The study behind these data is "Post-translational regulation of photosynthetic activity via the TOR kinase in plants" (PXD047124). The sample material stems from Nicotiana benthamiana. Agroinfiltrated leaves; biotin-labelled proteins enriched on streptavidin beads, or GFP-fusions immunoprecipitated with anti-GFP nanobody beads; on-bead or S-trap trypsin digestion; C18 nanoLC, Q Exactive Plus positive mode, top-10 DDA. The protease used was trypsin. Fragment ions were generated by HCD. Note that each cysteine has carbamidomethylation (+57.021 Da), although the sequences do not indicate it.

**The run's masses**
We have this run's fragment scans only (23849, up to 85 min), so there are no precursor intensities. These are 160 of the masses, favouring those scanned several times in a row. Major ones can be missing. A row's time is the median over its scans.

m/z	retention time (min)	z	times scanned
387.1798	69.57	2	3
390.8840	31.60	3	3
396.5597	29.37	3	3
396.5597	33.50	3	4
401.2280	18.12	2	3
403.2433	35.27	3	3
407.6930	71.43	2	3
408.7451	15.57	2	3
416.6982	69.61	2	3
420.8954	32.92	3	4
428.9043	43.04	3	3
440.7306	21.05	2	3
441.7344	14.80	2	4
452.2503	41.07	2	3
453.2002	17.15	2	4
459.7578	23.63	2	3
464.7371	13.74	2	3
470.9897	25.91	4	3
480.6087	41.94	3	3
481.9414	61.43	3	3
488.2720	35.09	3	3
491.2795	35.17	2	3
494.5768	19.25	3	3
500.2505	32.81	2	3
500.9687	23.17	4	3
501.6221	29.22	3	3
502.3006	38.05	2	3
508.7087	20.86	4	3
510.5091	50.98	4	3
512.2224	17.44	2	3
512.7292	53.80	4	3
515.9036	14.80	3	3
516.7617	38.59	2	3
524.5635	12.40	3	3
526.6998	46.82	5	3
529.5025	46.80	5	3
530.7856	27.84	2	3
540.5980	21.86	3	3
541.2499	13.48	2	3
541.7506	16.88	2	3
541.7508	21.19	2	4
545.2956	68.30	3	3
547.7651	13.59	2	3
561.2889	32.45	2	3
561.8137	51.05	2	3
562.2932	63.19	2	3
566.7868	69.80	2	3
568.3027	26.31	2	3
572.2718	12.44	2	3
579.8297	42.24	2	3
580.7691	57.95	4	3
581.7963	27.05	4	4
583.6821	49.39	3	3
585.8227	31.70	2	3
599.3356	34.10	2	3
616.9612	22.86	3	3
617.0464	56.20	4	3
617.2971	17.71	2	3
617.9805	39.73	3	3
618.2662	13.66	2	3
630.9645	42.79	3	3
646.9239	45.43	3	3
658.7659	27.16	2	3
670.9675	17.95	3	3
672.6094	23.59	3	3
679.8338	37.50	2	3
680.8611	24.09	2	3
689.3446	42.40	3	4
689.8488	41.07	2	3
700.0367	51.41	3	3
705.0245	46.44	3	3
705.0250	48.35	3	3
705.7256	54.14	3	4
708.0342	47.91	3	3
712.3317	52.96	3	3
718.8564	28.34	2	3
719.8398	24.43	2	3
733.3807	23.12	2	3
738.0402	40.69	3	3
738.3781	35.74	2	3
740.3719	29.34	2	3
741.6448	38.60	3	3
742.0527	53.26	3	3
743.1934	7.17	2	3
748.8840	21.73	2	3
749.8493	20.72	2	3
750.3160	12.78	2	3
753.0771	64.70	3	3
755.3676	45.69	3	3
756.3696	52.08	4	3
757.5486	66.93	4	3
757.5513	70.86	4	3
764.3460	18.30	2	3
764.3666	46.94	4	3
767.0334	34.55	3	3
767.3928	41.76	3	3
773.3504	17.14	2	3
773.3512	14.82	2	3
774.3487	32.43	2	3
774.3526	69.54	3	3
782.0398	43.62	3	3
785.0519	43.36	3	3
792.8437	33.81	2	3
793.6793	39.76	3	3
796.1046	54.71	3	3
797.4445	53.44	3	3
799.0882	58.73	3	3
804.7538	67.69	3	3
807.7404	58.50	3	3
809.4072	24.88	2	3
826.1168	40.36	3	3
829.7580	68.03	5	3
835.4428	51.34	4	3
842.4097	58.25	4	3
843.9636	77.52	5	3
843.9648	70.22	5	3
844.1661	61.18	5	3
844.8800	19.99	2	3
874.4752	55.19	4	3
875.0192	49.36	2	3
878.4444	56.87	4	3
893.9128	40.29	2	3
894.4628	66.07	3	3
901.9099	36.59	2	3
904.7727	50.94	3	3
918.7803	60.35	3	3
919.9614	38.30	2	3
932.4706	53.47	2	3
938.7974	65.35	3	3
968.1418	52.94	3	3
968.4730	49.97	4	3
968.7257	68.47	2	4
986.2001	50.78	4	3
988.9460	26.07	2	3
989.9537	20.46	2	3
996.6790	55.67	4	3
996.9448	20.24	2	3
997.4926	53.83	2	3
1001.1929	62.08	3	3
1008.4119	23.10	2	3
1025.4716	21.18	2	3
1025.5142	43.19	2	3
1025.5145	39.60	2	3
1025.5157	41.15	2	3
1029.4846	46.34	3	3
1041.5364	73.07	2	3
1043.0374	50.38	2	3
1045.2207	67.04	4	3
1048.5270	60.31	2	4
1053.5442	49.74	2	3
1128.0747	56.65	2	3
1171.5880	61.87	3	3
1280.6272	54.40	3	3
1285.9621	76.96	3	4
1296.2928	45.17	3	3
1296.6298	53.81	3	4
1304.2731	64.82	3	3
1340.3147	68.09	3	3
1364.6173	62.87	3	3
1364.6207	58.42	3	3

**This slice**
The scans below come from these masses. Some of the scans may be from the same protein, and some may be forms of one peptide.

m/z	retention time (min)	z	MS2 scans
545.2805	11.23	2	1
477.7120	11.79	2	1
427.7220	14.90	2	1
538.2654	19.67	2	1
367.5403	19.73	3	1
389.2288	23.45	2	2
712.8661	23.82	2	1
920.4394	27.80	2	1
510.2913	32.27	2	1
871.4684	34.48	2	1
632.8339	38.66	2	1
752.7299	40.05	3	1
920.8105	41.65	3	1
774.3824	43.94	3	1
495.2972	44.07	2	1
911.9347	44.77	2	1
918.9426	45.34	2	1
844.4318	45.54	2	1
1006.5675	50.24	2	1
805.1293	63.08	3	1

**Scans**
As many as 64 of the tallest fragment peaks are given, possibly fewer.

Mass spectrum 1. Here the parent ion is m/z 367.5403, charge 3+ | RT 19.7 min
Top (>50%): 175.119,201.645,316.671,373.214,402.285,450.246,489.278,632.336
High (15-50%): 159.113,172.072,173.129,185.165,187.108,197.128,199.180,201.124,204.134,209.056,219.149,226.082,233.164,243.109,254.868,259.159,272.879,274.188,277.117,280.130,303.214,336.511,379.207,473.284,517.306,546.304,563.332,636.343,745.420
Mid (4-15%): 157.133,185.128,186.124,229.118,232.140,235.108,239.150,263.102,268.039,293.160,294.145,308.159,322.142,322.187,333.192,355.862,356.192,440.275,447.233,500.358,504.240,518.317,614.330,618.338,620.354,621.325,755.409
Call: NQLIDDVRK
Confidence: 0.99
Peak labels:
* 632.336 = y5
* 373.214 = y6^2
* 201.645 = y3^2
* 402.285 = y3
* 316.671 = y5^2
* 517.306 = y4
* 745.420 = y6
* 303.214 = y2
* 259.159 = y4^2
* 226.082 = b2-NH3
* 243.109 = b2
* 356.192 = b3
* 614.330 = y5-H2O
* 308.159 = y5-NH3^2

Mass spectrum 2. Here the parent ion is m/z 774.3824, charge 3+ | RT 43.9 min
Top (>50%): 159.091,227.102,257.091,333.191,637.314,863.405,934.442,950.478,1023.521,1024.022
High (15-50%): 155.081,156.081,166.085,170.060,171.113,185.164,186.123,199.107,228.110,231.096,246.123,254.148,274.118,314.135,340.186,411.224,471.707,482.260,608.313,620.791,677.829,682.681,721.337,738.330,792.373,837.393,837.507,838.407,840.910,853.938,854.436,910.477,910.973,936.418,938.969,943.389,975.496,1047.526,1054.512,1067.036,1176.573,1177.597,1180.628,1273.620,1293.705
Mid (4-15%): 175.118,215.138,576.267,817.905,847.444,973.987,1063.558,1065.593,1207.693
Call: QAYDRNPDLANLLVDEEFAK
Confidence: 0.90
Peak labels:
* 950.478 = y8
* 837.393 = y7
* 738.330 = y6
* 1177.597 = y10
* 620.791 = b11-H2O^2
* 471.707 = b8-H2O^2
* 943.389 = b8-NH3
* 840.910 = b15-H2O^2
* 1063.558 = y9
Likely also present: GPVIDEVALVEHLR (2+), giving b2 155.081, y1 175.118, b3 254.148, b5 482.260, y9 1065.593, y10 1180.628, y11 1293.705

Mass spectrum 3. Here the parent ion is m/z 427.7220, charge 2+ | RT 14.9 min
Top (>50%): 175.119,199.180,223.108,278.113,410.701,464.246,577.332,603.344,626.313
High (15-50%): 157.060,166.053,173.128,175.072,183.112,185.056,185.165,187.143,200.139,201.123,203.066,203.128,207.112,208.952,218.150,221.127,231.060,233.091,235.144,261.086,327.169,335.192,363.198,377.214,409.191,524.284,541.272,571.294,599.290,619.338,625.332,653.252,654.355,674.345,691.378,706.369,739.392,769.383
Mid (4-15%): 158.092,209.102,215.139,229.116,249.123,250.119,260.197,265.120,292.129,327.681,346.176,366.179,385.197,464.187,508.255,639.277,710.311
Call: YNITTSR
Confidence: 0.99
Peak labels:
* 464.246 = y4
* 577.332 = y5
* 175.119 = y1
* 278.113 = b2
* 691.378 = y6
* 363.198 = y3
* 674.345 = y6-NH3
* 261.086 = b2-NH3
* 346.176 = y3-NH3
* 250.119 = a2
* 158.092 = y1-NH3

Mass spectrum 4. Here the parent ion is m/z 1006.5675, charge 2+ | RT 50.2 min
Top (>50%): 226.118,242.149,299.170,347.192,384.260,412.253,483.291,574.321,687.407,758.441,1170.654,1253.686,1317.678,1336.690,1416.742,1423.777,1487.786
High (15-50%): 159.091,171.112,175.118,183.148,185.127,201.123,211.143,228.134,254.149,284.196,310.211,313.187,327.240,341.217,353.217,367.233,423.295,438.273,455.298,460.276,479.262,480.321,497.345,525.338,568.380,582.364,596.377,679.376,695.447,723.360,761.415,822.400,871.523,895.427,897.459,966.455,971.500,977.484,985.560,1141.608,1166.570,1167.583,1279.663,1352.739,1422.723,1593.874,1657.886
Call: IGLAGLAVM[Oxidation]GQNLALNIAEK
Confidence: 0.99
Peak labels:
* 1487.786 = y14
* 412.253 = b5
* 1317.678 = y12
* 1170.654 = y11
* 1416.742 = y13
* 242.149 = int. GLA
* 384.260 = a5
* 574.321 = y5
* 347.192 = y3
* 758.441 = y7
* 687.407 = y6
* 299.170 = int. NLA
* 1253.686 = y12-CH4SO
* 228.134 = int. NL
* 284.196 = b3
* 171.112 = b2
* 525.338 = b6
* 497.345 = a6
* 596.377 = b7
* 985.560 = y9
* 460.276 = y4
* 871.523 = y8
* 1657.886 = y16
* 568.380 = a7
* 341.217 = int. LNI
* 313.187 = int. AGLA
* 695.447 = b8
* 185.127 = int. LA
* 1141.608 = b12

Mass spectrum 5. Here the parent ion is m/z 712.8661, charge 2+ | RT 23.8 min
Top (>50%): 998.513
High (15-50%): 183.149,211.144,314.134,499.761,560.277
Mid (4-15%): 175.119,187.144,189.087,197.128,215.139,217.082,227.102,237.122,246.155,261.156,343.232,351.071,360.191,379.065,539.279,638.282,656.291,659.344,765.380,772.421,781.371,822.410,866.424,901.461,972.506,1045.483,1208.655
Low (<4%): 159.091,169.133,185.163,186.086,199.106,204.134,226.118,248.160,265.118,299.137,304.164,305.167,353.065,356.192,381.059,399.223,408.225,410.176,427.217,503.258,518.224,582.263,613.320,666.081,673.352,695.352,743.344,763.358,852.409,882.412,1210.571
Call: SEPIPEVNSEPVK
Confidence: 0.99
Peak labels:
* 998.513 = y9
* 183.149 = int. PI-CO
* 499.761 = y9^2
* 211.144 = int. PI
* 314.134 = b3
* 217.082 = b2
* 1208.655 = y11
* 189.087 = a2
* 772.421 = y7
* 197.128 = int. PV
* 227.102 = int. EP
* 343.232 = y3
* 656.291 = int. PEVNSE
* 866.424 = b8
* 901.461 = y8
* 673.352 = y6
* 399.223 = a4
* 199.106 = int. EP-CO
* 427.217 = b4
* 169.133 = int. PV-CO

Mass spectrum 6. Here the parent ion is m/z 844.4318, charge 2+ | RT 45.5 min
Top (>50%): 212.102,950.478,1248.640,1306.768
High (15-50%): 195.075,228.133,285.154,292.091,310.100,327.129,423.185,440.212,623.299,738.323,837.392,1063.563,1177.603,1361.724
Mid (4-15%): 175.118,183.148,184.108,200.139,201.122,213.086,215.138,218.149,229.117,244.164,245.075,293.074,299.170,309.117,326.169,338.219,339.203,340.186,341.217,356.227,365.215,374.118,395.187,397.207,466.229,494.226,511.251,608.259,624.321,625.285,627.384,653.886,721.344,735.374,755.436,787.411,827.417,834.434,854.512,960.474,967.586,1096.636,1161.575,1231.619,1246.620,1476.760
Against scan 2, the neutral mass is about 633.28 Da lighter. Recurring here: scan 2's y6, y7, y8, y9 and y10.
Call: NPDLANLLVDEEFAK
Confidence: 0.99
Peak labels:
* 950.478 = y8
* 1248.640 = y11
* 212.102 = b2
* 837.392 = y7
* 1177.603 = y10
* 738.323 = y6
* 1361.724 = y12
* 1063.563 = y9
* 440.212 = b4
* 327.129 = b3
* 623.299 = y5
* 195.075 = b2-NH3
* 423.185 = b4-NH3
* 310.100 = b3-NH3
* 228.133 = int. NL
* 511.251 = b5
* 494.226 = b5-NH3
* 213.086 = int. PD
* 365.215 = y3
* 309.117 = b3-H2O
* 201.122 = y2-NH3
* 608.259 = b6-NH3
* 721.344 = b7-NH3
* 1476.760 = y13
* 326.169 = int. PDL
* 218.149 = y2
* 229.117 = int. DL
* 787.411 = y14^2
* 625.285 = b6
* 184.108 = a2
* 341.217 = int. NLL
* 834.434 = b8-NH3
* 397.207 = int. PDLA
* 299.170 = int. LAN
* 245.075 = int. DE
* 1231.619 = y11-NH3
* 200.139 = y2-H2O
* 374.118 = int. DEE

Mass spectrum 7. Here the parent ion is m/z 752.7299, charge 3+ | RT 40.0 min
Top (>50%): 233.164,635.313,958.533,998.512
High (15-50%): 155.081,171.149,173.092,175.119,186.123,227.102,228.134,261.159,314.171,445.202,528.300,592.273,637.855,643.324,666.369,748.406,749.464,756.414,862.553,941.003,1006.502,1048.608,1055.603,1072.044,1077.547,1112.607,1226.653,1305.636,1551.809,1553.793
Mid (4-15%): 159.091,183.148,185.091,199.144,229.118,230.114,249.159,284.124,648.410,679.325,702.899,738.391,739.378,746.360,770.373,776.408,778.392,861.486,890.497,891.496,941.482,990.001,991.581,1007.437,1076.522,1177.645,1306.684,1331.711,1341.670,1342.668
Call: IFN[Deamidated]GSGKPIDNGPPILPEAYR
Confidence: 0.95
Peak labels:
* 233.164 = a2
* 635.313 = y5
* 958.533 = y8
* 998.512 = y19^2
* 1551.809 = y14
* 528.300 = y9^2
* 748.406 = y6
* 261.159 = b2
* 186.123 = int. GK
* 175.119 = y1
* 1072.044 = y20^2
* 1112.607 = y10
* 1055.603 = y9
* 941.003 = y18^2
* 155.081 = int. GP
* 1226.653 = y11
* 227.102 = int. PE
* 861.486 = y7
* 1342.668 = y12 isotope
* 1341.670 = y12
* 990.001 = y19-NH3^2
* 229.118 = int. ID
* 776.408 = y14^2

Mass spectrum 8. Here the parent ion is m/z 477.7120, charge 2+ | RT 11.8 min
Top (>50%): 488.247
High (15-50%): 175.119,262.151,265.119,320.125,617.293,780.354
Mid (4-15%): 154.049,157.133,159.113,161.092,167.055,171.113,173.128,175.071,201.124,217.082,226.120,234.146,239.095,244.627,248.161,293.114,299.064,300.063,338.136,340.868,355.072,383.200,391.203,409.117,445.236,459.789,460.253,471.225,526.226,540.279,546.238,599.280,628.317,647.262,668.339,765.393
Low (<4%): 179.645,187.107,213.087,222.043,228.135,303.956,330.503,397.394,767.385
Call: SSYEPESR
Confidence: 0.99
Peak labels:
* 488.247 = y4
* 780.354 = y6
* 617.293 = y5
* 262.151 = y2
* 175.119 = y1
* 320.125 = b3-H2O
* 265.119 = int. YE-CO
* 244.627 = y4^2
* 175.071 = b2
* 599.280 = y5-H2O
* 338.136 = b3
* 293.114 = int. YE
* 471.225 = y4-NH3
* 217.082 = int. ES

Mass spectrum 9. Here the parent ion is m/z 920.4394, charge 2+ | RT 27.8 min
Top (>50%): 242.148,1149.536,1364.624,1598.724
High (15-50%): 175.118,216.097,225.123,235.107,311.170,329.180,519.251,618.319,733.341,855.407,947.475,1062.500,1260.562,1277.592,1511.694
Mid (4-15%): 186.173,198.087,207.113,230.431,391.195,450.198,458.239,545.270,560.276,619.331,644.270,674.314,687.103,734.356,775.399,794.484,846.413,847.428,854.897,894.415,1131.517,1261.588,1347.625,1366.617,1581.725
Call: IQSFSQSDTLDVQTDR
Confidence: 0.99
Peak labels:
* 1598.724 = y14
* 1364.624 = y12
* 1149.536 = y10
* 242.148 = b2
* 947.475 = y8
* 519.251 = y4
* 618.319 = y5
* 1511.694 = y13
* 329.180 = b3
* 733.341 = y6
* 1062.500 = y9
* 1277.592 = y11
* 311.170 = b3-H2O
* 175.118 = y1
* 216.097 = int. QS
* 225.123 = b2-NH3
* 1260.562 = y11-NH3
* 235.107 = int. SF
* 458.239 = b4-H2O
* 391.195 = y3
* 854.897 = y15-H2O^2
* 207.113 = int. SF-CO
* 450.198 = int. QSFS
* 545.270 = b5-H2O
* 1131.517 = y10-H2O
* 674.314 = b6-NH3
* 198.087 = int. QS-H2O

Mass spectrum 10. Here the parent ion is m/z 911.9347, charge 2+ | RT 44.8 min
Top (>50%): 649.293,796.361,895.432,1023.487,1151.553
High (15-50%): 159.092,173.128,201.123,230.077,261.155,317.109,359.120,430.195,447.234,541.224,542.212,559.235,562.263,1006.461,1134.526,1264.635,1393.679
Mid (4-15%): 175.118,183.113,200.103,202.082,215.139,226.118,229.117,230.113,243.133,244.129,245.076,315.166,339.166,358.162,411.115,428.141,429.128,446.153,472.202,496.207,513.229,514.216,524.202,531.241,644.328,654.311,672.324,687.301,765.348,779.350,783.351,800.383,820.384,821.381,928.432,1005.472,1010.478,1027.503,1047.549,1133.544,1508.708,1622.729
Call: LSNDELQQVFSDWNK
Confidence: 0.99
Peak labels:
* 796.361 = y6
* 649.293 = y5
* 895.432 = y7
* 1151.553 = y9
* 1023.487 = y8
* 1264.635 = y10
* 1134.526 = y9-NH3
* 447.234 = y3
* 261.155 = y2
* 201.123 = b2
* 1006.461 = y8-NH3
* 430.195 = b4
* 559.235 = b5
* 562.263 = y4
* 359.120 = int. NDE
* 317.109 = int. SND
* 541.224 = b5-H2O
* 542.212 = b5-NH3
* 173.128 = a2
* 230.077 = int. ND
* 159.092 = Imm-W
* 1393.679 = y11
* 672.324 = b6
* 800.383 = b7
* 1508.708 = y12
* 358.162 = int. DEL
* 446.153 = int. SNDE
* 928.432 = b8
* 245.076 = int. DE
* 202.082 = int. SN
* 531.241 = a5
* 215.139 = int. EL-CO
* 1133.544 = y9-H2O
* 472.202 = int. NDEL
* 1005.472 = y8-H2O
* 183.113 = b2-H2O
* 315.166 = b3
* 654.311 = b6-H2O
* 1622.729 = y13
* 1010.478 = b9-NH3
* 243.133 = int. EL
* 244.129 = y2-NH3
* 1027.503 = b9
* 644.328 = a6
* 783.351 = b7-NH3

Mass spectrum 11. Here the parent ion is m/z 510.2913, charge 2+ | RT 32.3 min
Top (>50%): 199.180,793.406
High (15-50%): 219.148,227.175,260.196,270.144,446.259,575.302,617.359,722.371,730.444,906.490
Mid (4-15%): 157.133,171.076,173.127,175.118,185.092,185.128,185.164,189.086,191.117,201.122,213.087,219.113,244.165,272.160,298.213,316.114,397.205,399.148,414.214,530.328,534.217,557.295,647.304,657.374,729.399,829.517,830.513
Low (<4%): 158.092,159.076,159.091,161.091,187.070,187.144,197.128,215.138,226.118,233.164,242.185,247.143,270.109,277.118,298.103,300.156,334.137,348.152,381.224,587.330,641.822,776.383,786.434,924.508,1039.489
Call: ILAFEGELK
Confidence: 0.99
Peak labels:
* 793.406 = y7
* 199.180 = a2
* 227.175 = b2
* 906.490 = y8
* 722.371 = y6
* 446.259 = y4
* 575.302 = y5
* 260.196 = y2
* 157.133 = int. LA-CO
* 185.128 = int. LA
* 191.117 = int. AF-CO
* 219.113 = int. AF
* 397.205 = y7^2
* 298.213 = b3
* 557.295 = y5-H2O
* 316.114 = int. EGE
* 277.118 = int. FE
* 159.076 = int. EG-CO
* 300.156 = int. GEL
* 776.383 = y7-NH3
* 334.137 = int. FEG
* 187.070 = int. EG
* 298.103 = int. EGE-H2O
* 242.185 = y2-H2O
* 348.152 = int. AFE

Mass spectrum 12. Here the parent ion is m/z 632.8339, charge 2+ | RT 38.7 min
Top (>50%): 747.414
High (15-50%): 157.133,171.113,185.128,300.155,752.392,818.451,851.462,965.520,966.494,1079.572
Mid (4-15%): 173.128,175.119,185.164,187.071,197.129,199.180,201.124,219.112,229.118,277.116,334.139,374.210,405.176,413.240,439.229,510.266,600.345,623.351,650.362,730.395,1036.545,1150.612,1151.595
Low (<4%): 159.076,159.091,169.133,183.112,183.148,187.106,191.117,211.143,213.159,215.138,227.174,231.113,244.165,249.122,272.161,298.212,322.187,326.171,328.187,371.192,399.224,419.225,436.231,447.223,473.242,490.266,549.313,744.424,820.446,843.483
Call: LGEFAPTLNFR
Confidence: 0.90
Peak labels:
* 747.414 = y6
* 818.451 = y7
* 300.155 = b3
* 965.520 = y8
* 171.113 = b2
* 334.139 = int. GEF
* 175.119 = y1
* 374.210 = y6^2
* 405.176 = int. GEFA
* 650.362 = y5
* 187.071 = int. GE
* 219.112 = int. FA
* 730.395 = y6-NH3
* 277.116 = int. EF
* 197.129 = int. TL-H2O
* 436.231 = y3
* 549.313 = y4
* 159.076 = int. GE-CO
* 272.161 = a3
* 249.122 = int. EF-CO
* 447.223 = b4
* 419.225 = a4
* 191.117 = int. FA-CO
* 215.138 = int. TL
* 322.187 = y2
Likely also present: LALDVEIATYR (2+), giving b2 185.128, b3 298.212, b4 413.240, y3 439.229, y4 510.266, y5 623.351, y6 752.392, y7 851.462, y8 966.494, y9 1079.572, y10 1150.612

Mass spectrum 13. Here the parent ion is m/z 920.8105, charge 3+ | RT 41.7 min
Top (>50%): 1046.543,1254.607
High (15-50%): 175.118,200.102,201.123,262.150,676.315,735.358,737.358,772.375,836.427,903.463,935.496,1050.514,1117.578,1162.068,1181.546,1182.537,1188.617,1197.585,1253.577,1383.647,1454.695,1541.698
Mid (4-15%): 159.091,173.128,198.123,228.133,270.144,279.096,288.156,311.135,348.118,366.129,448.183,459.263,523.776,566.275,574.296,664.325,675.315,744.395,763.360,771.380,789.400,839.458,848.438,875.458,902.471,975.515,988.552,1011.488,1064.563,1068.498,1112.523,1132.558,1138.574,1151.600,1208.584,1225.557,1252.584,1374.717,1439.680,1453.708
Call: GTGKW[Oxidation]TVQQAAELSVAAPTIASSLDSR
Confidence: 0.30
Peak labels:
* 1046.543 = y10
* 1188.617 = y12
* 737.358 = b14^2
* 1117.578 = y11
* 262.150 = y2
* 735.358 = y7
* 175.118 = y1
* 270.144 = int. APT
* 848.438 = y8
* 523.776 = y10^2
* 1374.717 = y14
* 159.091 = Imm-W
* 664.325 = y6
* 744.395 = y15^2
* 288.156 = int. SSL

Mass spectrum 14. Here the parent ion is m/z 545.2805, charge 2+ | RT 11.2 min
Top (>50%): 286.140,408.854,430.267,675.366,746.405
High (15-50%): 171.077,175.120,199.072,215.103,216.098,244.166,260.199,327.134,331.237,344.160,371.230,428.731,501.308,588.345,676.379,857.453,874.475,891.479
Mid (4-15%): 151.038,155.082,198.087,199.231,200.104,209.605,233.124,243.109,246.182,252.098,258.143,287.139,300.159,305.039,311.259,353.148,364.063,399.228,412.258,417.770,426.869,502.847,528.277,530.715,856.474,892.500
Call: TNQASSAPSVK
Confidence: 0.99
Peak labels:
* 675.366 = y7
* 430.267 = y4
* 746.405 = y8
* 216.098 = b2
* 874.475 = y9
* 327.134 = b3-NH3
* 344.160 = b3
* 857.453 = y9-NH3
* 588.345 = y6
* 501.308 = y5
* 428.731 = y9-H2O^2
* 199.072 = b2-NH3
* 243.109 = int. NQ
* 200.104 = int. QA
* 246.182 = y2
* 412.258 = y4-H2O
* 198.087 = b2-H2O

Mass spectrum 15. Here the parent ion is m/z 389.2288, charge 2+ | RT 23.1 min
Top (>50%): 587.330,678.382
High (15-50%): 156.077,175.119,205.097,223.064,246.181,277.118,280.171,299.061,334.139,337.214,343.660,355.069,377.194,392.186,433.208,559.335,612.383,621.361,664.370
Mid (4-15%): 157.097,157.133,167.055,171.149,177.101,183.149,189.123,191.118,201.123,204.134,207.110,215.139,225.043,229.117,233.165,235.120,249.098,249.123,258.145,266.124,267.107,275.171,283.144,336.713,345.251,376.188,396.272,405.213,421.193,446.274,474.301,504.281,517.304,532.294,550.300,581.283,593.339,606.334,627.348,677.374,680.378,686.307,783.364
Call: VGFEVVK
Confidence: 0.95
Peak labels:
* 678.382 = y6
* 433.208 = b4
* 334.139 = int. GFE
* 246.181 = y2
* 621.361 = y5
* 157.097 = b2
* 345.251 = y3
* 376.188 = int. FEV
* 405.213 = a4

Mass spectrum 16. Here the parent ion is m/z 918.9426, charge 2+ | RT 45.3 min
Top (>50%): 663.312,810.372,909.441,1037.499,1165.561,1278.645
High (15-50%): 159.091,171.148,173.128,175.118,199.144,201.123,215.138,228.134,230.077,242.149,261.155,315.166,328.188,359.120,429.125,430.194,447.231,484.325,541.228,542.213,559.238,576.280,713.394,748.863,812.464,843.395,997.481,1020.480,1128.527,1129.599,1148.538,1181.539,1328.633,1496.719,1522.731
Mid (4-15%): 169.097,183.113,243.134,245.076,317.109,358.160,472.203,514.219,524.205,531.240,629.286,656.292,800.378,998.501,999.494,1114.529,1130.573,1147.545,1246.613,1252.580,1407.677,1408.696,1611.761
Call: LSNDELQQVFSEWNK
Confidence: 0.95
Peak labels:
* 810.372 = y6
* 1165.561 = y9
* 1037.499 = y8
* 663.312 = y5
* 1278.645 = y10
* 909.441 = y7
* 1148.538 = y9-NH3
* 261.155 = y2
* 201.123 = b2
* 447.231 = y3
* 230.077 = int. ND
* 430.194 = b4
* 1020.480 = y8-NH3
* 559.238 = b5
* 542.213 = b5-NH3
* 541.228 = b5-H2O
* 359.120 = int. NDE
* 228.134 = int. QV
* 159.091 = Imm-W
* 1522.731 = y12
* 576.280 = y4
* 215.138 = int. EL-CO
* 242.149 = int. LQ
* 173.128 = a2
* 315.166 = b3
* 243.134 = int. EL
* 1407.677 = y11
* 1147.545 = y9-H2O
* 531.240 = a5
* 317.109 = int. SND
* 183.113 = b2-H2O
* 358.160 = int. DEL
* 245.076 = int. DE
* 800.378 = b7
* 472.203 = int. NDEL

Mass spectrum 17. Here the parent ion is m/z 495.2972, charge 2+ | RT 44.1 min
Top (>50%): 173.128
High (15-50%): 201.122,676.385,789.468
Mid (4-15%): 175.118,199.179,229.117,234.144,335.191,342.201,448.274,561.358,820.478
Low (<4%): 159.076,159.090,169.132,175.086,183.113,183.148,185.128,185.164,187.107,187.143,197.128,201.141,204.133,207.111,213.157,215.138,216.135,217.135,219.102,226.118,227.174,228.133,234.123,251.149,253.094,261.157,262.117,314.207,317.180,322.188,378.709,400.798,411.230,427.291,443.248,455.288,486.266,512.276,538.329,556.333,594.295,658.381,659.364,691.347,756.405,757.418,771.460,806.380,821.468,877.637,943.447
Call: SILDLLTSK
Confidence: 0.99
Peak labels:
* 173.128 = a2
* 789.468 = y7
* 201.122 = b2
* 676.385 = y6
* 335.191 = y3
* 561.358 = y5
* 229.117 = int. LD
* 342.201 = int. ILD
* 234.144 = y2
* 448.274 = y4
* 199.179 = int. IL-CO
* 187.143 = int. LT-CO
* 443.248 = int. DLLT
* 215.138 = int. LT
* 227.174 = int. IL
* 771.460 = y7-H2O
* 314.207 = b3
* 659.364 = y6-NH3
* 317.180 = y3-H2O
* 216.135 = y2-H2O
* 197.128 = int. LT-H2O
* 183.113 = b2-H2O

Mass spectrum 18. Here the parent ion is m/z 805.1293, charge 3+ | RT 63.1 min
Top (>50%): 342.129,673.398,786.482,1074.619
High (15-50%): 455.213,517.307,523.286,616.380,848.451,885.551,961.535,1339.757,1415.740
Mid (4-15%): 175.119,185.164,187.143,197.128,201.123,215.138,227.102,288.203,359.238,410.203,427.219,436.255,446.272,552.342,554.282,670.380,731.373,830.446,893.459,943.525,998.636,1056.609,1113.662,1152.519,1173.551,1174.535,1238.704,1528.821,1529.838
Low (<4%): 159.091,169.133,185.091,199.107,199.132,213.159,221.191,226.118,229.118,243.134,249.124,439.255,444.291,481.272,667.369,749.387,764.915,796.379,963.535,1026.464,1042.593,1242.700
Call: SPPQIPEVILPEDIVLGVASALR
Confidence: 0.99
Peak labels:
* 673.398 = y7
* 342.129 = int. PED
* 1074.619 = b10
* 786.482 = y8
* 961.535 = b9
* 523.286 = b5
* 885.551 = y9
* 455.213 = int. LPED
* 1339.757 = y13
* 1415.740 = b13
* 848.451 = b8
* 517.307 = y5
* 616.380 = y6
* 446.272 = y4
* 175.119 = y1
* 436.255 = int. PPQI
* 943.525 = b9-H2O
* 227.102 = int. PE
* 554.282 = int. PEDIV
* 410.203 = b4
* 359.238 = y3
* 830.446 = b8-H2O
* 552.342 = int. PEVIL
* 1113.662 = y11
* 731.373 = b7-H2O
* 670.380 = y13^2
* 1056.609 = b10-H2O
* 288.203 = y2
* 185.164 = int. VI-CO
* 1528.821 = b14
* 998.636 = y10
* 201.123 = int. EV-CO
* 185.091 = b2
* 213.159 = int. VI
* 749.387 = b7
* 1242.700 = y12
* 439.255 = int. IPEV
* 667.369 = int. PEDIVL
* 229.118 = int. EV
* 226.118 = int. PQ
* 199.107 = int. PE-CO

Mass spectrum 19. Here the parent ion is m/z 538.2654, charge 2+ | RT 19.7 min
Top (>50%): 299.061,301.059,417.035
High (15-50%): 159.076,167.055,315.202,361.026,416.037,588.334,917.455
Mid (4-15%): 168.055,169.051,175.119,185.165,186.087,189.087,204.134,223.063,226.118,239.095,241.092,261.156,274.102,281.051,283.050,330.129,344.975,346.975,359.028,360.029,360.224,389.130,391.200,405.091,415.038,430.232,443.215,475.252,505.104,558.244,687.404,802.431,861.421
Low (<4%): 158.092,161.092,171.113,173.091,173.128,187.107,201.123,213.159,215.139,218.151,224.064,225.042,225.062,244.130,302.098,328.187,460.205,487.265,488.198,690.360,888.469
Call: SADDVIDVNK
Confidence: 0.99
Peak labels:
* 159.076 = b2
* 588.334 = y5
* 917.455 = y8
* 261.156 = y2
* 475.252 = y4
* 802.431 = y7
* 389.130 = b4
* 687.404 = y6
* 360.224 = y3
* 330.129 = int. DDV
* 274.102 = b3
* 443.215 = int. DDVI
* 244.130 = y2-NH3
* 302.098 = int. ADD
* 328.187 = int. DVI
* 488.198 = b5
* 460.205 = a5

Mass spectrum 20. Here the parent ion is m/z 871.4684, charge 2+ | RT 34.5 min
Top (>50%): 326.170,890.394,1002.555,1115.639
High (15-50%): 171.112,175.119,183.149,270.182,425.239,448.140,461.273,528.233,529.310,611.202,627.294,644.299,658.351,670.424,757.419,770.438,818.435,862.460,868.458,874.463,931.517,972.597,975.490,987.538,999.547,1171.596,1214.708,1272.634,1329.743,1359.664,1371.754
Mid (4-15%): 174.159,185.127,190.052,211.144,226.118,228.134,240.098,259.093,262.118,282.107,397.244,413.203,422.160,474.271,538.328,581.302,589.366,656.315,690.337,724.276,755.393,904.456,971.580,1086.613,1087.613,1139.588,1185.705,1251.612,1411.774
Call: VAVLSTGDELVEPTVGR
Confidence: 0.99
Peak labels:
* 326.170 = int. VEP
* 171.112 = b2
* 1359.664 = y13
* 270.182 = b3
* 529.310 = y5
* 1272.634 = y12
* 1171.596 = y11
* 862.460 = precursor-H2O^2
* 757.419 = y7
* 658.351 = y6
* 175.119 = y1
* 999.547 = y9

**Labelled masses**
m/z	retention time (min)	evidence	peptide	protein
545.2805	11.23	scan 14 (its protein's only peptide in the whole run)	TNQASSAPSVK	Protein STRUBBELIG-RECEPTOR FAMILY 6-like (A0A1U7Y040) (rests on one peptide)
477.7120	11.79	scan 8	SSYEPESR	1,4-alpha-glucan branching enzyme (A0A1U7XZG9)
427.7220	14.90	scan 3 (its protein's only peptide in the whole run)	YNITTSR	Phosphoglycolate phosphatase (A0A1U7X6L1) (rests on one peptide)
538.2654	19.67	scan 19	SADDVIDVNK	PDI1
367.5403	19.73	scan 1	NQLIDDVRK	a variant or close relative of 6-phosphogluconate dehydrogenase, decarboxylating (A0A1U7W6T5)
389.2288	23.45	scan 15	VGFEVVK	Methyltransferase (A0A1U7YSK0)
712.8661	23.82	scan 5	SEPIPEVNSEPVK	PDI1
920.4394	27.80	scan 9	IQSFSQSDTLDVQTDR	Proteasome activator subunit 4 isoform X1 (A0A1U7VIF7)
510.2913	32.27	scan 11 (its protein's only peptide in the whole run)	ILAFEGELK	Phenylalanine ammonia-lyase (P45733) (rests on one peptide)
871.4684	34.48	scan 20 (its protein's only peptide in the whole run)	VAVLSTGDELVEPTVGR	Molybdopterin biosynthesis protein CNX1 (A0A1U7VCJ1) (rests on one peptide)
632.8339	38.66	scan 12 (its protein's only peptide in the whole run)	LGEFAPTLNFR	rps19 (rests on one peptide)
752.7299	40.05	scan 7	IFN[Deamidated]GSGKPIDNGPPILPEAYR	Vacuolar proton pump subunit B (A0A1S4B8V7)
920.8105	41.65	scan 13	GTGKW[Oxidation]TVQQAAELSVAAPTIASSLDSR (only a guess)	6-phosphogluconate dehydrogenase, decarboxylating (A0A1U7W6T5), if the peptide is right
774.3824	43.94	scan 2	QAYDRNPDLANLLVDEEFAK	6-phosphogluconate dehydrogenase, decarboxylating (A0A1U7W6T5)
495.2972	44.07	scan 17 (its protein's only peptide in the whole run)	SILDLLTSK	Cell division protein FtsY homolog, chloroplastic (A0A1U7V239) (rests on one peptide)
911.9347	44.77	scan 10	LSNDELQQVFSDWNK	a variant or close relative of 6-phosphogluconate dehydrogenase, decarboxylating (A0A1U7W6T5)
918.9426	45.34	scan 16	LSNDELQQVFSEWNK	6-phosphogluconate dehydrogenase, decarboxylating (A0A1U7W6T5)
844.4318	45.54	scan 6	NPDLANLLVDEEFAK	6-phosphogluconate dehydrogenase, decarboxylating (A0A1U7W6T5)
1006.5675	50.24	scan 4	IGLAGLAVM[Oxidation]GQNLALNIAEK	6-phosphogluconate dehydrogenase, decarboxylating (A0A1U7W6T5)
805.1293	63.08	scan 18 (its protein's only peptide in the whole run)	SPPQIPEVILPEDIVLGVASALR	Reticulon-like protein (A0A1S4D9R6) (rests on one peptide)

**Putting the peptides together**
- Scans 1, 2, 4, 6, 10 and 16: 6 peptides of 6-phosphogluconate dehydrogenase, decarboxylating (LOC104224394, A0A1U7W6T5, Nicotiana sylvestris) or of its close relatives. Scan 13 may belong here too.
- Scans 5 and 19: 2 peptides of Protein disulfide-isomerase (PDI1, A0A9E7VCC7, Nicotiana benthamiana). These scans cover residues 149-158 and 362-374 of its 491 residues.